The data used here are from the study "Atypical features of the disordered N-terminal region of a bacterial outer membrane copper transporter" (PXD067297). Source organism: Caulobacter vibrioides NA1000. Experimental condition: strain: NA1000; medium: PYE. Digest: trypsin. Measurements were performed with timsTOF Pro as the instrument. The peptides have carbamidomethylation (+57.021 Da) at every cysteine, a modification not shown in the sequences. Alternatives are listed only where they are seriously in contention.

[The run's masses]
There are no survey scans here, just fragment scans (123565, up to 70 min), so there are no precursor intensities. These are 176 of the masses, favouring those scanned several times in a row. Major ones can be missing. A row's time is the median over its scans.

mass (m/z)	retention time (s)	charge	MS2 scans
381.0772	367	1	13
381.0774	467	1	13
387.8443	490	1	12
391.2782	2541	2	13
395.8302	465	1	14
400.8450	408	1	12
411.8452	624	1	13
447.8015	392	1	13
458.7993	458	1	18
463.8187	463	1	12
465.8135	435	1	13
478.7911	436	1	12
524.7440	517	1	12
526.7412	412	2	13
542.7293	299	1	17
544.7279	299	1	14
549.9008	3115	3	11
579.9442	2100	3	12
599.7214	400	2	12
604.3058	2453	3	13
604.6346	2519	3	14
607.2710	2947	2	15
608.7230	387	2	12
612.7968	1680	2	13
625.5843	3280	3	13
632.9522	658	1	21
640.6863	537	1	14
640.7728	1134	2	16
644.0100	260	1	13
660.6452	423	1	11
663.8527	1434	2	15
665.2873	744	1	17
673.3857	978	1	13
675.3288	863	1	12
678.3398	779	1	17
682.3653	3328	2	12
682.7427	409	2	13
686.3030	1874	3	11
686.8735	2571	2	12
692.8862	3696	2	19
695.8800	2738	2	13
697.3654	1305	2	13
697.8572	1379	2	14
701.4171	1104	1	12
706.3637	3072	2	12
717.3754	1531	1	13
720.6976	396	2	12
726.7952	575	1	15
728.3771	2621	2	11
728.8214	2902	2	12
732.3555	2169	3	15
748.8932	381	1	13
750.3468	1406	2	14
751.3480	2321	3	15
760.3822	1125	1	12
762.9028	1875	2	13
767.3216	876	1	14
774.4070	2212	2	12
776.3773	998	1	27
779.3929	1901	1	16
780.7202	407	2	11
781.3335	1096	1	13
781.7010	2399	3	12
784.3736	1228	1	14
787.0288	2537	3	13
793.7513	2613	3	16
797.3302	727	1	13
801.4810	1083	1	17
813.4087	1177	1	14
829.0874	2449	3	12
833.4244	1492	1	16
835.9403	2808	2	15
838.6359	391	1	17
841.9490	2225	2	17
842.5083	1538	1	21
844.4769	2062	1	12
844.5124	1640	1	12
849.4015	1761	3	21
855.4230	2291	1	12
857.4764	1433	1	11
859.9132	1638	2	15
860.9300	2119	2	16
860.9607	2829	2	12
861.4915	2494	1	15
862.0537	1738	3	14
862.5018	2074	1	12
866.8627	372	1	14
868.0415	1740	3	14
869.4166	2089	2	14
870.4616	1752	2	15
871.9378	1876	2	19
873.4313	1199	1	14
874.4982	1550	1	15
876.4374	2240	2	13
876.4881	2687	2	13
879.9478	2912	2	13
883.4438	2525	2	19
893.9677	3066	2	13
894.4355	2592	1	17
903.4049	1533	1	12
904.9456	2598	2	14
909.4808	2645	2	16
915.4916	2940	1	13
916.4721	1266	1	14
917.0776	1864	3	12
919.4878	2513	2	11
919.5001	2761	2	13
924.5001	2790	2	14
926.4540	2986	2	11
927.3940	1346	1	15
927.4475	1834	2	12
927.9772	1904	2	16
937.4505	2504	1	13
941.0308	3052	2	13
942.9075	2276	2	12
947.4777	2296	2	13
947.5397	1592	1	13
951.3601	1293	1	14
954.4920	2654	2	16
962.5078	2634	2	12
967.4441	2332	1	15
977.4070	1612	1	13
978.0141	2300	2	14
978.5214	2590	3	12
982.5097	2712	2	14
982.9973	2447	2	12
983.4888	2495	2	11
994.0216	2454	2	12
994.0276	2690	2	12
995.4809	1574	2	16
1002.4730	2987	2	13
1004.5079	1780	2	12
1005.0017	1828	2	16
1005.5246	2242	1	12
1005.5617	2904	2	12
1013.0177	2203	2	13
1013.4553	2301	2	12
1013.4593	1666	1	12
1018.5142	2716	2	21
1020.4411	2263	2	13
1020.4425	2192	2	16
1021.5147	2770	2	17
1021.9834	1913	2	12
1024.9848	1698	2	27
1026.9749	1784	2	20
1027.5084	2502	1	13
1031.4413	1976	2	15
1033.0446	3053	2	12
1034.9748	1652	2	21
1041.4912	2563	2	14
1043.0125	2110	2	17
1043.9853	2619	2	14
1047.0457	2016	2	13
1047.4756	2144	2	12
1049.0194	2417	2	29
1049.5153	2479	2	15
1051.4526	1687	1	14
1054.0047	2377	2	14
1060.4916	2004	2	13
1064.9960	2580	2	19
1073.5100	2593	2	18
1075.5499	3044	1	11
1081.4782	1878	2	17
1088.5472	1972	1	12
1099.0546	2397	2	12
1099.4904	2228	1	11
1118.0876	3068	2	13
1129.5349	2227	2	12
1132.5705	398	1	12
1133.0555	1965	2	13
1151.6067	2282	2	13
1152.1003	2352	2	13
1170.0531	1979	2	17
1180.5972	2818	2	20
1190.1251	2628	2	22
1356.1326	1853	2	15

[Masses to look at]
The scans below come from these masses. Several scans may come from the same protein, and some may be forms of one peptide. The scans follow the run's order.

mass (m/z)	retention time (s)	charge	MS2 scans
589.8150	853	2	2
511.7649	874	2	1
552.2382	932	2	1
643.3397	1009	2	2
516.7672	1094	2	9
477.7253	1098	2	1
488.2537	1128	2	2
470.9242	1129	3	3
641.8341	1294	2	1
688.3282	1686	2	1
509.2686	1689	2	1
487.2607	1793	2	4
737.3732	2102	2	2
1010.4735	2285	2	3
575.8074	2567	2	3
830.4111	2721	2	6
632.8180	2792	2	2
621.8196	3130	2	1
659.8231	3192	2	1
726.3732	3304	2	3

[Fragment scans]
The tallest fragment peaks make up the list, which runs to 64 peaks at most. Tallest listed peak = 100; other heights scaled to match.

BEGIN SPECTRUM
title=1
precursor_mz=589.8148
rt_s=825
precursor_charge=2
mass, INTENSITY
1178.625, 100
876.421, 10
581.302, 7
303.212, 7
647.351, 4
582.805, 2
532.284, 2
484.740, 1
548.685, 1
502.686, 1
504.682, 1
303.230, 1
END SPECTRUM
Peak assignments: {"precursor": 1178.625, "b7": 876.421, "precursor-NH3²⁺": 581.302, "y2": 303.212, "b5": 647.351, "y4": 532.284}
Sequence: RVYIDNDKR
Conf.: good
Alternatives: none in contention
Source protein: Uncharacterized protein (CCNA_01929, A0A0H3C938)

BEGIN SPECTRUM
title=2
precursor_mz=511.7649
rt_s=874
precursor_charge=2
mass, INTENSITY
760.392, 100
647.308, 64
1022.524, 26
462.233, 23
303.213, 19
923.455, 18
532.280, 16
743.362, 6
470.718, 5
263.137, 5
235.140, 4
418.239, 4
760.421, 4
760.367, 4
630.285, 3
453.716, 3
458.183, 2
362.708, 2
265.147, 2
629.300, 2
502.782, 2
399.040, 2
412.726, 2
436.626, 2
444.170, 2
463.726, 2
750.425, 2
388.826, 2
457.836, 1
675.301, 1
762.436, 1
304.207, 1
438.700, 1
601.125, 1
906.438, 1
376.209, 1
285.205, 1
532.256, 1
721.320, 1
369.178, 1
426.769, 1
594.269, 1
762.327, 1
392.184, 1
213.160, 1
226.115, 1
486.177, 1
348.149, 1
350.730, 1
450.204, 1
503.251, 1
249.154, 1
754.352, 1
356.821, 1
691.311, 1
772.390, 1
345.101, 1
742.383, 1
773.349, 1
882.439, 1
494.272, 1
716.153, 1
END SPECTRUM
Peak assignments: {"y6": 760.392, "y5": 647.308, "precursor": 1022.524, "y7²⁺": 462.233, "y2": 303.213, "y7": 923.455, "y4": 532.280, "y6-NH3": 743.362, "b2": 263.137, "a2": 235.140, "y3": 418.239, "y5-NH3": 630.285, "y7-NH3²⁺": 453.716, "int IDND": 458.183, "y5-H2O": 629.300, "y2-H2O": 285.205, "precursor-NH3²⁺": 503.251, "int DND": 345.101, "y6-H2O": 742.383}
Sequence: VYIDNDKR
Conf.: firm
Alternatives: none in contention
Source protein: Uncharacterized protein (CCNA_01929, A0A0H3C938)

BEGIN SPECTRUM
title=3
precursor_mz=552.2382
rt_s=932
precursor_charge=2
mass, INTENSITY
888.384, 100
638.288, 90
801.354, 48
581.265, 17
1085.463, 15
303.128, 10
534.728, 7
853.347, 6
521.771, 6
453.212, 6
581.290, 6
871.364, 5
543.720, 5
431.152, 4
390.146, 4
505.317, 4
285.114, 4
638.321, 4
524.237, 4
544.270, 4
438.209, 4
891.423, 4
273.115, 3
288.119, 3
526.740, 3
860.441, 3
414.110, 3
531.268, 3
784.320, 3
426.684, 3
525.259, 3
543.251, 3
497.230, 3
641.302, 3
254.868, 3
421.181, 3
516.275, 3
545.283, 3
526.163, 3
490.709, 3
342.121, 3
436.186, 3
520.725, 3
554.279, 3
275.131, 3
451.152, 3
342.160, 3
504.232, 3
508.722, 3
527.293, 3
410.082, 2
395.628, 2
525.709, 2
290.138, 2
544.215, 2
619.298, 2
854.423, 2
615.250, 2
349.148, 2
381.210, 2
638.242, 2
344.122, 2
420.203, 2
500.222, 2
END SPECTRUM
Peak assignments: {"y8": 888.384, "y6": 638.288, "y7": 801.354, "y5": 581.265, "b3": 303.128, "y3": 453.212, "y8-NH3": 871.364, "precursor-NH3²⁺": 543.720, "b3-H2O": 285.114, "y4": 524.237, "y2-NH3": 273.115, "y7-NH3": 784.320, "y3-NH3": 436.186, "a3": 275.131, "y9²⁺": 508.722, "int YGGA": 349.148}
Sequence: SQSYGGAYDR
Conf.: firm
Alternatives: none in contention
Source protein: 17 kDa surface antigen (CCNA_01386, A0A0H3C987)

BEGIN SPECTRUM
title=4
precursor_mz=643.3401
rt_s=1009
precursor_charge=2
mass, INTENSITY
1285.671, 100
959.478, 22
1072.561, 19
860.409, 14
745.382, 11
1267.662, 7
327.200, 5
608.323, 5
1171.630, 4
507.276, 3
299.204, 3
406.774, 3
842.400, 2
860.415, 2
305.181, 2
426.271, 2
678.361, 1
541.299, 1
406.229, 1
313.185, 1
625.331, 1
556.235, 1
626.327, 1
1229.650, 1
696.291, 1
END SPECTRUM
Peak assignments: {"precursor": 1285.671, "y9": 959.478, "y10": 1072.561, "y8": 860.409, "y7": 745.382, "b4": 327.200, "y6": 608.323, "y11": 1171.630, "y5": 507.276, "y8-H2O": 842.400, "y3": 305.181, "b5": 426.271, "b7": 678.361, "b6": 541.299, "y4": 406.229}
Sequence: GGVIVDHTTTSAK
Conf.: firm
Alternatives: none in contention
Source protein: 3-hydroxyisobutyrate dehydrogenase (CCNA_01645, A0A0H3C9X7)

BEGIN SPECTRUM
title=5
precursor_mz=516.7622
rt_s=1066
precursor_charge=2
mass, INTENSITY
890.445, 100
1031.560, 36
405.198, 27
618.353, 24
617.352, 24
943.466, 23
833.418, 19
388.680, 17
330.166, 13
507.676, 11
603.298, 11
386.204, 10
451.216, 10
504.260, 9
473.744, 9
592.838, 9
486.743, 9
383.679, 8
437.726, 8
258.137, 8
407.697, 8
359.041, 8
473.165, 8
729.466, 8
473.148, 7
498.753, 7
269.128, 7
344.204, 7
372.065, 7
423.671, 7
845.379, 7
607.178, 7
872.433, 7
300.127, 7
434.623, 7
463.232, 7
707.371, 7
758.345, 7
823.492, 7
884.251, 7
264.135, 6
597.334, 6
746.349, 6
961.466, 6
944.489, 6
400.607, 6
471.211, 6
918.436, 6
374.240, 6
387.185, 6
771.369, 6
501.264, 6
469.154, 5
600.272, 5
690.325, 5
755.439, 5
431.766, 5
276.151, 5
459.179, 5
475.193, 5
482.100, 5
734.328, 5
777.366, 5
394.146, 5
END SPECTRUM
Peak assignments: {"y8": 890.445, "y3": 405.198, "y5": 617.352, "y9-H2O": 943.466, "y7": 833.418, "int SEI": 330.166, "y4": 504.260, "b4-H2O": 269.128, "y8-H2O": 872.433, "y9": 961.466, "y3-H2O": 387.185, "y2": 276.151}
Sequence: AAGSEIVEEK
Conf.: firm
Alternatives: none in contention
Source protein: Uncharacterized protein (CCNA_01929, A0A0H3C938)

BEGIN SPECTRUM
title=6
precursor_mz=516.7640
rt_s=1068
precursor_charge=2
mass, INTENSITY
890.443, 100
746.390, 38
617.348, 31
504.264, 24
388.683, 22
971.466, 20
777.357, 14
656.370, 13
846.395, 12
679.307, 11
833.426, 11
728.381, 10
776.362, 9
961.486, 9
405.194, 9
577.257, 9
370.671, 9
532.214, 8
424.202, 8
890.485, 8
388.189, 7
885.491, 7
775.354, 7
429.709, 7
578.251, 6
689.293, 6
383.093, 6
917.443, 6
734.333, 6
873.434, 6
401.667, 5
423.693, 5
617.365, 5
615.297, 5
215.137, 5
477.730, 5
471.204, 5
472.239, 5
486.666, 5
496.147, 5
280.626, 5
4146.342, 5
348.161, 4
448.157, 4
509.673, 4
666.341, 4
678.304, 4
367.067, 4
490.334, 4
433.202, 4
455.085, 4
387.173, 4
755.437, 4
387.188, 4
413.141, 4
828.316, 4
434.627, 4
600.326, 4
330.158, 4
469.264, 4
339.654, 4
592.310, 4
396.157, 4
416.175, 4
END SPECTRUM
Same precursor as scan 5 and at about the same time. Recurring here: scan 5's y3, y4, y5, y7, y8 and y9.
Peak assignments: {"y8": 890.443, "y6": 746.390, "y5": 617.348, "y4": 504.264, "y7": 833.426, "y6-H2O": 728.381, "y9": 961.486, "y3": 405.194, "y9-H2O²⁺": 472.239, "y3-H2O": 387.188, "y5-NH3": 600.326, "b5": 416.175}
Sequence: AAGSEIVEEK
Conf.: firm
Alternatives: none in contention
Source protein: Uncharacterized protein (CCNA_01929, A0A0H3C938)

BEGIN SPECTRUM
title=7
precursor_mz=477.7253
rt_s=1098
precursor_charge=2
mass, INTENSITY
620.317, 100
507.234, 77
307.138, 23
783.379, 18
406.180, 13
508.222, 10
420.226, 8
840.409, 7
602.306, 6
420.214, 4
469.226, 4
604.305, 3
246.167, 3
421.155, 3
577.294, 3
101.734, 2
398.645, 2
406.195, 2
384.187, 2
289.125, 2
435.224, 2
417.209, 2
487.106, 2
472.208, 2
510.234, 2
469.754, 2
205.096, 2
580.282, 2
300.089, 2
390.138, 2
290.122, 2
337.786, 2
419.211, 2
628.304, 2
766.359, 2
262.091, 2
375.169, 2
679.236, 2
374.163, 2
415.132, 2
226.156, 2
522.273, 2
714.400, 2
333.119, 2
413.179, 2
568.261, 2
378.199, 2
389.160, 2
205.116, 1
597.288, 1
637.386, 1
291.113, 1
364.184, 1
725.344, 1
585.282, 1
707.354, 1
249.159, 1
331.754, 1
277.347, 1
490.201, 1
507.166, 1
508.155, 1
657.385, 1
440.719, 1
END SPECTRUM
Peak assignments: {"y5": 620.317, "y4": 507.234, "y6": 783.379, "y7": 840.409, "y5-H2O": 602.306, "int GYIT": 435.224, "y6-NH3": 766.359, "int ITC": 375.169, "int TCA": 333.119, "int YIT": 378.199, "y3-NH3": 389.160}
Sequence: GGGYITCAR
Conf.: firm
Alternatives: none in contention
Source protein: Lipoprotein (CCNA_02379, A0A0H3CBX8)

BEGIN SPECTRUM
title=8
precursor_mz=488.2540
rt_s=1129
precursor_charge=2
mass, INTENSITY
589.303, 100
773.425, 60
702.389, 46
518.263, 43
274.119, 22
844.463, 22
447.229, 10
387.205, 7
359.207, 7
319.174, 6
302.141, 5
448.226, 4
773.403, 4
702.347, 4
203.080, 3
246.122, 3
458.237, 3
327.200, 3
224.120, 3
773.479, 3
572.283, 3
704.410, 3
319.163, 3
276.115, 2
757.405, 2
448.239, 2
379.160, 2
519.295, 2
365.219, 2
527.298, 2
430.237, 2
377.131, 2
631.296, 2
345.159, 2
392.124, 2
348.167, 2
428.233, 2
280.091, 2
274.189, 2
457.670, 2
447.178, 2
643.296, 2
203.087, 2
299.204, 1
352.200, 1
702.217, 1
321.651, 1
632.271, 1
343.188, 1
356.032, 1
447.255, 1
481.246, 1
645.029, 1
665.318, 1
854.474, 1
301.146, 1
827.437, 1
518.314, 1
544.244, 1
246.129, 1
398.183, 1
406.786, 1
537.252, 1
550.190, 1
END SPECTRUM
Peak assignments: {"y6": 589.303, "y8": 773.425, "y7": 702.389, "y5": 518.263, "b3": 274.119, "y9": 844.463, "y4": 447.229, "b4": 387.205, "y3": 319.174, "y3-NH3": 302.141, "b5": 458.237, "int AALA": 327.200, "y6-NH3": 572.283, "b2": 203.087, "y7-NH3²⁺": 343.188, "y9-NH3": 827.437, "a3": 246.129}
Sequence: MAALAAQSGR
Conf.: firm
Alternatives: none in contention
Source protein: 3-hydroxyisobutyrate dehydrogenase (CCNA_01645, A0A0H3C9X7)

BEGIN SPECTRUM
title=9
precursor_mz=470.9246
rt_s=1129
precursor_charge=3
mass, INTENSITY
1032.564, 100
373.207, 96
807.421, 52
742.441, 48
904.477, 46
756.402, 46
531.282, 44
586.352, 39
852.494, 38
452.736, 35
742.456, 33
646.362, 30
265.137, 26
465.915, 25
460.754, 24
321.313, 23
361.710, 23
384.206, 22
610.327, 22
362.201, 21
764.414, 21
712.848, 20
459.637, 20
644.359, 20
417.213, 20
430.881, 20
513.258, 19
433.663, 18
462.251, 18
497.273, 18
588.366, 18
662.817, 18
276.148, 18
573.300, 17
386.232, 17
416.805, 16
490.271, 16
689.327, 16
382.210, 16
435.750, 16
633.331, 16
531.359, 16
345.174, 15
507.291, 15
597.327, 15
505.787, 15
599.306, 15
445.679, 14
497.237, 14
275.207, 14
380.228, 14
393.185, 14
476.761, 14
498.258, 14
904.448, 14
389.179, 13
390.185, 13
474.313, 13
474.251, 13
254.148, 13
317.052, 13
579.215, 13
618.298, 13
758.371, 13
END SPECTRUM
Peak assignments: {"y9": 1032.564, "y3": 373.207, "y7": 807.421, "y8": 904.477, "y5": 531.282, "y8²⁺": 452.736, "b6²⁺": 384.206, "y6": 644.359, "y5-H2O": 513.258, "b4-NH3": 490.271, "y11-NH3²⁺": 633.331, "b4": 507.291, "y4": 474.251, "b4²⁺": 254.148}
Sequence: KSYKPYLGTPEK
Conf.: firm
Alternatives: none in contention
Source protein: Uncharacterized protein (CCNA_01929, A0A0H3C938)

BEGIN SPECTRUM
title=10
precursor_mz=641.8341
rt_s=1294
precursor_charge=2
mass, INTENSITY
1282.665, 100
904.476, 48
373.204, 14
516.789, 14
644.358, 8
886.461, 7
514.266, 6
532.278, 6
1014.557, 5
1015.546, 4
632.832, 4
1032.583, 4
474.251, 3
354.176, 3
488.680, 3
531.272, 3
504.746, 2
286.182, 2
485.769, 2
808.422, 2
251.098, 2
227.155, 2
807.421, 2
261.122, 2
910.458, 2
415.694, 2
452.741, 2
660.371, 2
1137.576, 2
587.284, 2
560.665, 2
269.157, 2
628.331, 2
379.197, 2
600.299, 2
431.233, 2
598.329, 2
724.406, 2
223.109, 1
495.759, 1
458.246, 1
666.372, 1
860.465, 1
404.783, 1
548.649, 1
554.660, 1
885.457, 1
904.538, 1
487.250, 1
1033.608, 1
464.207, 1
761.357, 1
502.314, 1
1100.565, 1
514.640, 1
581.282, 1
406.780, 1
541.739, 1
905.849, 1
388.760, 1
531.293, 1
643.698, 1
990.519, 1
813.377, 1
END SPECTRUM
Relative to scan 9, the neutral mass is about 128.10 Da lighter. The peaks in common include scan 9's y3, y4, y5, y6, y7, y8, y8²⁺ and y9. Moved by the same mass: that scan's b4 to 379.197 (b3 here).
Peak assignments: {"precursor": 1282.665, "y8": 904.476, "y3": 373.204, "y9²⁺": 516.789, "y6": 644.358, "y8-H2O": 886.461, "y9-H2O": 1014.557, "y9-NH3": 1015.546, "precursor-H2O²⁺": 632.832, "y9": 1032.583, "y4": 474.251, "y5": 531.272, "b2": 251.098, "y7": 807.421, "int PY": 261.122, "b8": 910.458, "y8²⁺": 452.741, "b3": 379.197, "y10²⁺": 598.329, "a2": 223.109, "b9-NH3²⁺": 495.759, "b4-H2O": 458.246}
Sequence: SYKPYLGTPEK
Conf.: firm
Alternatives: none in contention
Source protein: Uncharacterized protein (CCNA_01929, A0A0H3C938)

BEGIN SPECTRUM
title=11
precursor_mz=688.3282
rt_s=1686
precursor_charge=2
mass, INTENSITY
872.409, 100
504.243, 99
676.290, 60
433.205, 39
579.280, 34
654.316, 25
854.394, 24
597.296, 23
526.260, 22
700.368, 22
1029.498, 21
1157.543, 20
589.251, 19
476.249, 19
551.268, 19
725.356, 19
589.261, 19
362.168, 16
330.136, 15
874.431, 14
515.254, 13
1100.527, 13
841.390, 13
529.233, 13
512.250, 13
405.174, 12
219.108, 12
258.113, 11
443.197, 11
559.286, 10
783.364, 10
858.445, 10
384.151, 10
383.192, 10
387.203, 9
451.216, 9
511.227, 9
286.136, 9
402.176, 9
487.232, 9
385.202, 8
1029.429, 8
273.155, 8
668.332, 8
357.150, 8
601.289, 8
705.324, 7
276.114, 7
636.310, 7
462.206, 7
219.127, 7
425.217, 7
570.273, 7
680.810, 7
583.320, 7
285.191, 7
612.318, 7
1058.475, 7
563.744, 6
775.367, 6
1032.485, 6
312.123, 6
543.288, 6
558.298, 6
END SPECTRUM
Peak assignments: {"y10": 872.409, "b5": 504.243, "y8": 676.290, "b4": 433.205, "y10-H2O": 854.394, "int PVSGGQ": 526.260, "b7": 700.368, "b11": 1029.498, "b13": 1157.543, "a5": 476.249, "y7": 589.261, "int FVD": 362.168, "b12": 1100.527, "y3-H2O": 258.113, "int VDAP": 383.192, "b6": 601.289, "y3": 276.114, "y12": 1058.475, "y9": 775.367}
Sequence: AFVDAPVSGGQAGAE
Conf.: firm
Alternatives: none in contention
Source protein: 3-hydroxyisobutyrate dehydrogenase (CCNA_01645, A0A0H3C9X7)

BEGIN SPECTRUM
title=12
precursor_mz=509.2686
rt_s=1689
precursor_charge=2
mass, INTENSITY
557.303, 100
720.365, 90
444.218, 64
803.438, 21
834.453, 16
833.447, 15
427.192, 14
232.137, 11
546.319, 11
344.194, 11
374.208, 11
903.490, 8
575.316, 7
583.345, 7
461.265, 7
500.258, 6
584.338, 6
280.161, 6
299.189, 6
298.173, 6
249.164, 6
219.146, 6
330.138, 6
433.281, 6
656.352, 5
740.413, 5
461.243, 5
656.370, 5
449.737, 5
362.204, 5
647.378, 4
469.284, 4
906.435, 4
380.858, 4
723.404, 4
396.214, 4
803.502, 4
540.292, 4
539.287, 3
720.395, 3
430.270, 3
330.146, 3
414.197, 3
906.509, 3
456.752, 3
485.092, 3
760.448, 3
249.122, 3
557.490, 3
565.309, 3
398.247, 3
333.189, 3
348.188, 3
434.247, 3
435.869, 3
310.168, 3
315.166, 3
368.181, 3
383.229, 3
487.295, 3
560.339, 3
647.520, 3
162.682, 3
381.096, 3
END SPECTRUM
Peak assignments: {"y5": 557.303, "y6": 720.365, "y4": 444.218, "y7": 833.447, "y4-NH3": 427.192, "y2": 232.137, "int PIY": 374.208, "int PIYLP": 584.338, "b3-H2O": 280.161, "b3": 298.173, "y3-NH3": 330.138, "b4": 461.243, "y5-H2O": 539.287, "y8-H2O²⁺": 456.752}
Sequence: SPIYLPDGR
Conf.: firm
Alternatives: none in contention
Source protein: 17 kDa surface antigen (CCNA_01386, A0A0H3C987)

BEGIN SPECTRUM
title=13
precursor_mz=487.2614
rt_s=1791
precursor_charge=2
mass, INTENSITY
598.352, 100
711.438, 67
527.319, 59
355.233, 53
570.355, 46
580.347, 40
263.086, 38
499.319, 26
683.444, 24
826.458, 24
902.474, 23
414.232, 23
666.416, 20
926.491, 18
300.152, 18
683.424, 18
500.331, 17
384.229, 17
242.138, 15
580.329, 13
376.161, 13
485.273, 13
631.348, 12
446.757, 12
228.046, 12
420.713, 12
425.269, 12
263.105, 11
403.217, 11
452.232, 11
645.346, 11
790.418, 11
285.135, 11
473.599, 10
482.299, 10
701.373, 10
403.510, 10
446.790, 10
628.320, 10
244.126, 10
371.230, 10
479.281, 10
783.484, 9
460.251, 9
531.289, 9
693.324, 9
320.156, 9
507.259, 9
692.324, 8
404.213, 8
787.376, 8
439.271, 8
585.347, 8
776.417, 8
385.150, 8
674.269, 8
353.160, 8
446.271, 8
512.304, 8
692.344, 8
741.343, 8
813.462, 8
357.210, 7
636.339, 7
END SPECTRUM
Peak assignments: {"b6": 598.352, "b7": 711.438, "b5": 527.319, "int LGIA": 355.233, "a6": 570.355, "b6-H2O": 580.347, "y2": 263.086, "a5": 499.319, "a7": 683.444, "b8": 826.458, "b4": 414.232, "int ALD": 300.152, "b2": 244.126, "b3": 357.210}
Sequence: KDLGIALDE
Conf.: firm
Alternatives: none in contention
Source protein: 3-hydroxyisobutyrate dehydrogenase (CCNA_01645, A0A0H3C9X7)

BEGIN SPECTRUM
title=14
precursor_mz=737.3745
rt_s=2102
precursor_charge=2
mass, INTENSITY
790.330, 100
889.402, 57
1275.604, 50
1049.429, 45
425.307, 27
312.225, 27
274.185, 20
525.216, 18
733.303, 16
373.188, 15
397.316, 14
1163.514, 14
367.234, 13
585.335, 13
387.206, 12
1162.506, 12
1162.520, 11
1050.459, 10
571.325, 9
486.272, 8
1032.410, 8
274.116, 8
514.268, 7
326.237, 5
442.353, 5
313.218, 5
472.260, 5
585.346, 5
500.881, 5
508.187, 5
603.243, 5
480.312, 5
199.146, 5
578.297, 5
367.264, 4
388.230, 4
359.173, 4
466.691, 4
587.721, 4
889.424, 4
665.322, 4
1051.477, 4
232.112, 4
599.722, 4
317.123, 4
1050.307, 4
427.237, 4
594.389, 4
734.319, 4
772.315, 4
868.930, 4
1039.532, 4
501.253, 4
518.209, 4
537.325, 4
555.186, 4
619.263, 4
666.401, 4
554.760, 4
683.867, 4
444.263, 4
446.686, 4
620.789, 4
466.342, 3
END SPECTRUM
Peak assignments: {"y7": 790.330, "y8": 889.402, "y11": 1275.604, "y9": 1049.429, "b4": 425.307, "b3": 312.225, "y2": 274.185, "y9²⁺": 525.216, "y6": 733.303, "int LCV": 373.188, "a4": 397.316, "y10+i": 1163.514, "int LLC": 387.206, "y10": 1162.520, "int VLLC": 486.272, "y9-NH3": 1032.410, "b5": 585.346, "b2": 199.146, "y7-H2O": 772.315, "y5": 619.263, "b6-H2O": 666.401}
Sequence: VVLLCVGNDDDVR
Conf.: firm
Alternatives: none in contention
Source protein: 3-hydroxyisobutyrate dehydrogenase (CCNA_01645, A0A0H3C9X7)

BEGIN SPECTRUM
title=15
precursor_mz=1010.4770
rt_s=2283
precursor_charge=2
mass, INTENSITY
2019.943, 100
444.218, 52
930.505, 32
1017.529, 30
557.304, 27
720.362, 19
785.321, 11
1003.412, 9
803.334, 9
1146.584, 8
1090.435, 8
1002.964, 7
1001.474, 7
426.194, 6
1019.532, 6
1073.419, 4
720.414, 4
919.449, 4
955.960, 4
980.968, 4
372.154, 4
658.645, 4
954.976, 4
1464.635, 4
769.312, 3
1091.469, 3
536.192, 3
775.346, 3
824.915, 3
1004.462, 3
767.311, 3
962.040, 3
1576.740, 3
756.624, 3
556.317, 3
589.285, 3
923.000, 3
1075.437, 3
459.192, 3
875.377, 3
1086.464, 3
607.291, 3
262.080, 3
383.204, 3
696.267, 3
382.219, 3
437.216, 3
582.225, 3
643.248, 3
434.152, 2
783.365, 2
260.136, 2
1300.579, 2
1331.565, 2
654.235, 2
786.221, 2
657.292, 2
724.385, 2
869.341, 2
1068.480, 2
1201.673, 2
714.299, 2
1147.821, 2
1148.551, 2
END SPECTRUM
Relative to scan 12, the neutral mass is about 1002.42 Da heavier. Recurring here: that scan's y4, y5 and y6. Moved by the same mass: scan 12's b3 to 1300.579 (b13 here).
Peak assignments: {"precursor": 2019.943, "y4": 444.218, "y8": 930.505, "y9": 1017.529, "y5": 557.304, "y6": 720.362, "b8-H2O": 785.321, "b10": 1003.412, "b8": 803.334, "y10": 1146.584, "b11": 1090.435, "precursor-H2O²⁺": 1001.474, "b11-NH3": 1073.419, "b4": 372.154, "y15²⁺": 824.915, "b15": 1576.740, "b13": 1300.579}
Sequence: ADANGCTLAESPIYLPDGR
Conf.: good
Alternatives: none in contention
Source protein: 17 kDa surface antigen (CCNA_01386, A0A0H3C987)

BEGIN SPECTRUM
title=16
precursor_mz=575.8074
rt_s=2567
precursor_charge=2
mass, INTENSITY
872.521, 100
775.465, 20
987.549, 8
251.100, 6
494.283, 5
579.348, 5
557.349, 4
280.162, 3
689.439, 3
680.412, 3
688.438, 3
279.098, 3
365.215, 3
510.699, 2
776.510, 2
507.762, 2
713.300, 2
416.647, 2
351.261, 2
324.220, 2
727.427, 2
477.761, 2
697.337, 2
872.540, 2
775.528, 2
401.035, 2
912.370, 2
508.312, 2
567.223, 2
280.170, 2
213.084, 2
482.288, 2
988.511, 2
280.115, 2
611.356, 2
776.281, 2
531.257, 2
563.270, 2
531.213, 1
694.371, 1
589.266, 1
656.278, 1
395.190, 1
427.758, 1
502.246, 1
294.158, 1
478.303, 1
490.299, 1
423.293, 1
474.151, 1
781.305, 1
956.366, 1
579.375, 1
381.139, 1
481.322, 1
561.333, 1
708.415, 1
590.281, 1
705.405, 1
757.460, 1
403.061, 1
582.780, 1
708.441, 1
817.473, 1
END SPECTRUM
Peak assignments: {"y8": 872.521, "y7": 775.465, "y9": 987.549, "a2": 251.100, "y9²⁺": 494.283, "int PSLPLA": 579.348, "y6": 688.438, "b2": 279.098, "y3": 365.215, "int PSLPL": 508.312, "y8-H2O²⁺": 427.758, "y4": 478.303, "y7-H2O": 757.460}
Sequence: YDPSLPLAFK
Conf.: firm
Alternatives: none in contention
Source protein: Cro/CI-family transcriptional regulator (CCNA_02315, A0A0H3C8R8)

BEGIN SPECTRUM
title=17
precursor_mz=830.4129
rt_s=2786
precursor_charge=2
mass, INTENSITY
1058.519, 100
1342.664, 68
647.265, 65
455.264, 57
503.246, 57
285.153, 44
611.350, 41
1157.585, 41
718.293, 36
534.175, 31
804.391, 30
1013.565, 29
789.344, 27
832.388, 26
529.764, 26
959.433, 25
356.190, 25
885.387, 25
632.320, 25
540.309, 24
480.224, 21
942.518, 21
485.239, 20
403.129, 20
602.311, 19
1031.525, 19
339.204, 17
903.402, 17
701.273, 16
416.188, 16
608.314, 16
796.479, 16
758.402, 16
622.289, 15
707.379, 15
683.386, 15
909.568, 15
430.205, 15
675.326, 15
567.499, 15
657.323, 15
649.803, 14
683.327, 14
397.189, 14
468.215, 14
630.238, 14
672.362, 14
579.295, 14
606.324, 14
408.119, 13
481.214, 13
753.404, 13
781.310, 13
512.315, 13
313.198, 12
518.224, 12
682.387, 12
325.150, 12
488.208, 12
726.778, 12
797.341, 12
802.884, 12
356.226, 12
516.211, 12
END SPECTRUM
Peak assignments: {"b10": 1058.519, "b13": 1342.664, "b5": 647.265, "y5": 503.246, "int VQG": 285.153, "b11": 1157.585, "b6": 718.293, "b4": 534.175, "y11": 1013.565, "b9": 959.433, "int NQI": 356.190, "b8-NH3": 885.387, "y10": 942.518, "y5-H2O": 485.239, "y6": 602.311, "b6-NH3": 701.273, "y8": 758.402, "b5-NH3": 630.238}
Sequence: MCNQIAIAGVVQGVAE
Conf.: firm
Alternatives: none in contention
Source protein: 3-hydroxyisobutyrate dehydrogenase (CCNA_01645, A0A0H3C9X7)

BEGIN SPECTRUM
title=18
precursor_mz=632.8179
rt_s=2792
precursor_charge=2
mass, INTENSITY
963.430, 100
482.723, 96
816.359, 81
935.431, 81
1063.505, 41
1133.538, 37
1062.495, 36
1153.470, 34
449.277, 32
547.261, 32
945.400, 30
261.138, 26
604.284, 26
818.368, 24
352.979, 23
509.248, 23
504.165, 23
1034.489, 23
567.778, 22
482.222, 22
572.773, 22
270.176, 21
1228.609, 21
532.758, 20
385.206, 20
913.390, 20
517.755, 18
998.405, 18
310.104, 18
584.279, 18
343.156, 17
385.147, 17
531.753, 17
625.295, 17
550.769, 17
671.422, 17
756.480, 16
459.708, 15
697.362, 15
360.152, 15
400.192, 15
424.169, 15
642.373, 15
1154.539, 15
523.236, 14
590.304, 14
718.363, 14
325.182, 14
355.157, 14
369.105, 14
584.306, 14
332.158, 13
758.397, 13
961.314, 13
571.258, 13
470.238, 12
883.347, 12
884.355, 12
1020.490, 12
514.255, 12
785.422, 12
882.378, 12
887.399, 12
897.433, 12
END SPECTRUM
Peak assignments: {"b8": 963.430, "b7": 816.359, "a8": 935.431, "b9+i": 1063.505, "b10": 1133.538, "b9": 1062.495, "y4": 449.277, "b4": 547.261, "b5": 604.284, "b8²⁺": 482.222, "b9²⁺": 531.753, "int PDF": 360.152, "b3": 400.192, "b9-NH3²⁺": 523.236}
Sequence: RQDFGPDFVAL
Conf.: firm
Alternatives: none in contention
Source protein: Uncharacterized protein (CCNA_01929, A0A0H3C938)

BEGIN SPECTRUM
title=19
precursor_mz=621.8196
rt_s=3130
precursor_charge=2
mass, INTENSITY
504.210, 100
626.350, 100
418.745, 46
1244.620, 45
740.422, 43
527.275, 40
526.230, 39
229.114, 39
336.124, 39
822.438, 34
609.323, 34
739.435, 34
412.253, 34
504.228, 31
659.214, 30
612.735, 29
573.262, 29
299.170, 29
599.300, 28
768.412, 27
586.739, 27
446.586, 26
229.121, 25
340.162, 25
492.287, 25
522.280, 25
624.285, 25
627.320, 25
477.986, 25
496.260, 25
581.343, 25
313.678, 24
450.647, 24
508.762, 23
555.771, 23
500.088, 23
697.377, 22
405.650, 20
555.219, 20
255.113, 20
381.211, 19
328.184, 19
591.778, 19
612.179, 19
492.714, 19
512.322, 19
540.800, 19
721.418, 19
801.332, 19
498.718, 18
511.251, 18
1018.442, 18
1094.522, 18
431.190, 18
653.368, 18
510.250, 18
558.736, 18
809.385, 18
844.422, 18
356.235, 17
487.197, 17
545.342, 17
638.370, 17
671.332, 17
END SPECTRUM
Peak assignments: {"y5": 504.210, "b6": 626.350, "b5": 527.275, "y3": 336.124, "b6-NH3": 609.323, "b7": 739.435, "int LVAQ": 412.253, "int VAQ": 299.170, "b2": 229.121, "b4-H2O": 381.211, "b3": 328.184, "b7-H2O": 721.418, "b5-NH3": 510.250, "y8": 844.422}
Sequence: DLVAQVLPAMGE
Conf.: firm
Alternatives: none in contention
Source protein: 3-hydroxyisobutyrate dehydrogenase (CCNA_01645, A0A0H3C9X7)

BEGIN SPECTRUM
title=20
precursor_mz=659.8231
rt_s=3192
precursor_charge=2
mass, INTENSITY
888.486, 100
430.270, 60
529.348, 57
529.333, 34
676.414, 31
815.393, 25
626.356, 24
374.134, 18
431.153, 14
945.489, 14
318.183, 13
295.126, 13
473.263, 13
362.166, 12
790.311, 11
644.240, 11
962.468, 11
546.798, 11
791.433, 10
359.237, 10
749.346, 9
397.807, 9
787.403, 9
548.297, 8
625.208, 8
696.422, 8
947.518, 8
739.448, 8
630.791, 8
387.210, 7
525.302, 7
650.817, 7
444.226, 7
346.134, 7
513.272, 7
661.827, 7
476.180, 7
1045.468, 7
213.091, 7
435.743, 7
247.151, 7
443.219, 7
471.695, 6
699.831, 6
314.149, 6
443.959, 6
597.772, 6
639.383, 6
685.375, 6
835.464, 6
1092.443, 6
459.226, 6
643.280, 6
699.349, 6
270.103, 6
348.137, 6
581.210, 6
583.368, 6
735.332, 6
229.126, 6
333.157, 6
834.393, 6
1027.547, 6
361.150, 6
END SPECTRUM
Peak assignments: {"y8": 888.486, "y4": 430.270, "y5": 529.348, "y6": 676.414, "b3": 374.134, "b4": 431.153, "int FVA": 318.183, "y9²⁺": 473.263, "b7": 790.311, "y10²⁺": 546.798, "y7": 791.433, "y3": 359.237, "precursor-H2O²⁺": 650.817, "a3": 346.134, "y8-H2O²⁺": 435.743, "int PDFV": 459.226, "y2-NH3": 229.126}
Sequence: [Gln->pyro-Glu]-QDFGPDFVALAR
Conf.: firm
Alternatives: none in contention
Source protein: Uncharacterized protein (CCNA_01929, A0A0H3C938)

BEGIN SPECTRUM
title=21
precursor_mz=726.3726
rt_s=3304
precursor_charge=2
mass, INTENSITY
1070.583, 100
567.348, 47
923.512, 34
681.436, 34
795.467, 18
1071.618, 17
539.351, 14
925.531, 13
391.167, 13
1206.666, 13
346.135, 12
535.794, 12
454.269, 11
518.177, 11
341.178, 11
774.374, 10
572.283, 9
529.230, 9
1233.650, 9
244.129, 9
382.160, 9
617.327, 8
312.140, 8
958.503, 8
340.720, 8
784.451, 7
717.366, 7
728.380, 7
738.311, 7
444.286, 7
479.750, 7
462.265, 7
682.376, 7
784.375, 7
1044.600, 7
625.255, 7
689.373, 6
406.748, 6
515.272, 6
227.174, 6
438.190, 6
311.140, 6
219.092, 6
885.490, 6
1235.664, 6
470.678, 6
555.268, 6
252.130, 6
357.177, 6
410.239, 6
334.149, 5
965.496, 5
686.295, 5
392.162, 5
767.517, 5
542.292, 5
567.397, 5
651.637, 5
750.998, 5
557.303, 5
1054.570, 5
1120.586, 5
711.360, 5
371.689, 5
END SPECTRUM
Peak assignments: {"b10": 1070.583, "b6": 567.348, "b9": 923.512, "b8": 795.467, "a6": 539.351, "b5": 454.269, "y4": 529.230, "b11": 1233.650, "int ATA": 244.129, "y3": 382.160, "precursor-H2O²⁺": 717.366, "int IDQ": 357.177}
Sequence: LPATALIDQFYAE
Conf.: firm
Alternatives: none in contention
Source protein: 3-hydroxyisobutyrate dehydrogenase (CCNA_01645, A0A0H3C9X7)

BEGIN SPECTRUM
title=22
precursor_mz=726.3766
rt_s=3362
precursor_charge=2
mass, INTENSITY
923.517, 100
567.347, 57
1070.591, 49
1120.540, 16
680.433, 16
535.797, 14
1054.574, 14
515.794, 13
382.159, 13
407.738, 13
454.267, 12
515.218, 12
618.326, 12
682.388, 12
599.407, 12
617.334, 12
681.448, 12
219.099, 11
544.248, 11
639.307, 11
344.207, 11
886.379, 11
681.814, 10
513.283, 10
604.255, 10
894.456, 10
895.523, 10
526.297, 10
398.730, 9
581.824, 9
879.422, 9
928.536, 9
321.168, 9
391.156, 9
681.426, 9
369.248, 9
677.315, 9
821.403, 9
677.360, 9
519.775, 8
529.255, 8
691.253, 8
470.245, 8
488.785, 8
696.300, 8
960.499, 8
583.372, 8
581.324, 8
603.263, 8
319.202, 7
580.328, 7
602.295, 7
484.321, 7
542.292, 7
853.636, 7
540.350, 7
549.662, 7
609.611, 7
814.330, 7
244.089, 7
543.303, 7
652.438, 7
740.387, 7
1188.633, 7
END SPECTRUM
Same precursor as scan 21. Shared peaks include that scan's b5, b6, b9, b10 and y3.
Peak assignments: {"b9": 923.517, "b6": 567.347, "b10": 1070.591, "b7": 680.433, "y3": 382.159, "b5": 454.267, "y2": 219.099, "a9": 895.523, "a7": 652.438}
Sequence: LPATALIDQFYAE
Conf.: firm
Alternatives: none in contention
Source protein: 3-hydroxyisobutyrate dehydrogenase (CCNA_01645, A0A0H3C9X7)

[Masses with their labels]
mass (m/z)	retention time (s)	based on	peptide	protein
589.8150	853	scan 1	RVYIDNDKR	Uncharacterized protein (A0A0H3C938)
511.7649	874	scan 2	VYIDNDKR	Uncharacterized protein (A0A0H3C938)
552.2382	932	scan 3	SQSYGGAYDR	17 kDa surface antigen (A0A0H3C987)
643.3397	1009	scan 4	GGVIVDHTTTSAK	3-hydroxyisobutyrate dehydrogenase (A0A0H3C9X7)
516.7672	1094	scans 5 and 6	AAGSEIVEEK	Uncharacterized protein (A0A0H3C938)
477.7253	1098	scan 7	GGGYITCAR	Lipoprotein (A0A0H3CBX8)
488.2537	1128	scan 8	MAALAAQSGR	3-hydroxyisobutyrate dehydrogenase (A0A0H3C9X7)
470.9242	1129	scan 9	KSYKPYLGTPEK	Uncharacterized protein (A0A0H3C938)
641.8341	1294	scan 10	SYKPYLGTPEK	Uncharacterized protein (A0A0H3C938)
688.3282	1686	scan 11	AFVDAPVSGGQAGAE	3-hydroxyisobutyrate dehydrogenase (A0A0H3C9X7)
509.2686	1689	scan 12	SPIYLPDGR	17 kDa surface antigen (A0A0H3C987)
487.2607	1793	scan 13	KDLGIALDE	3-hydroxyisobutyrate dehydrogenase (A0A0H3C9X7)
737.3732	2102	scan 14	VVLLCVGNDDDVR	3-hydroxyisobutyrate dehydrogenase (A0A0H3C9X7)
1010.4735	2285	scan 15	ADANGCTLAESPIYLPDGR	17 kDa surface antigen (A0A0H3C987)
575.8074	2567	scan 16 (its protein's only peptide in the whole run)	YDPSLPLAFK	Cro/CI-family transcriptional regulator (A0A0H3C8R8) (rests on one peptide)
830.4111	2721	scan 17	MCNQIAIAGVVQGVAE	3-hydroxyisobutyrate dehydrogenase (A0A0H3C9X7)
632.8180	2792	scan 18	RQDFGPDFVAL	Uncharacterized protein (A0A0H3C938)
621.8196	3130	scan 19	DLVAQVLPAMGE	3-hydroxyisobutyrate dehydrogenase (A0A0H3C9X7)
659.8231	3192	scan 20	[Gln->pyro-Glu]-QDFGPDFVALAR	Uncharacterized protein (A0A0H3C938)
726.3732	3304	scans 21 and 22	LPATALIDQFYAE	3-hydroxyisobutyrate dehydrogenase (A0A0H3C9X7)

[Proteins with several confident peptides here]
- Scans 1, 2, 5, 6, 9, 10, 18 and 20: 7 peptides of Uncharacterized protein (CCNA_01929, A0A0H3C938). These scans cover residues 83-104 and 114-134 of its 134 residues.
- Scans 3, 12 and 15: 3 peptides of 17 kDa surface antigen (CCNA_01386, A0A0H3C987). These scans cover residues 40-49 and 175-193 of its 213 residues.
- Scans 4, 8, 11, 13, 14, 17, 19, 21 and 22: 8 peptides of 3-hydroxyisobutyrate dehydrogenase (CCNA_01645, A0A0H3C9X7). These scans cover residues 60-97, 102-126, 169-184, 236-244 and 252-264 of its 286 residues.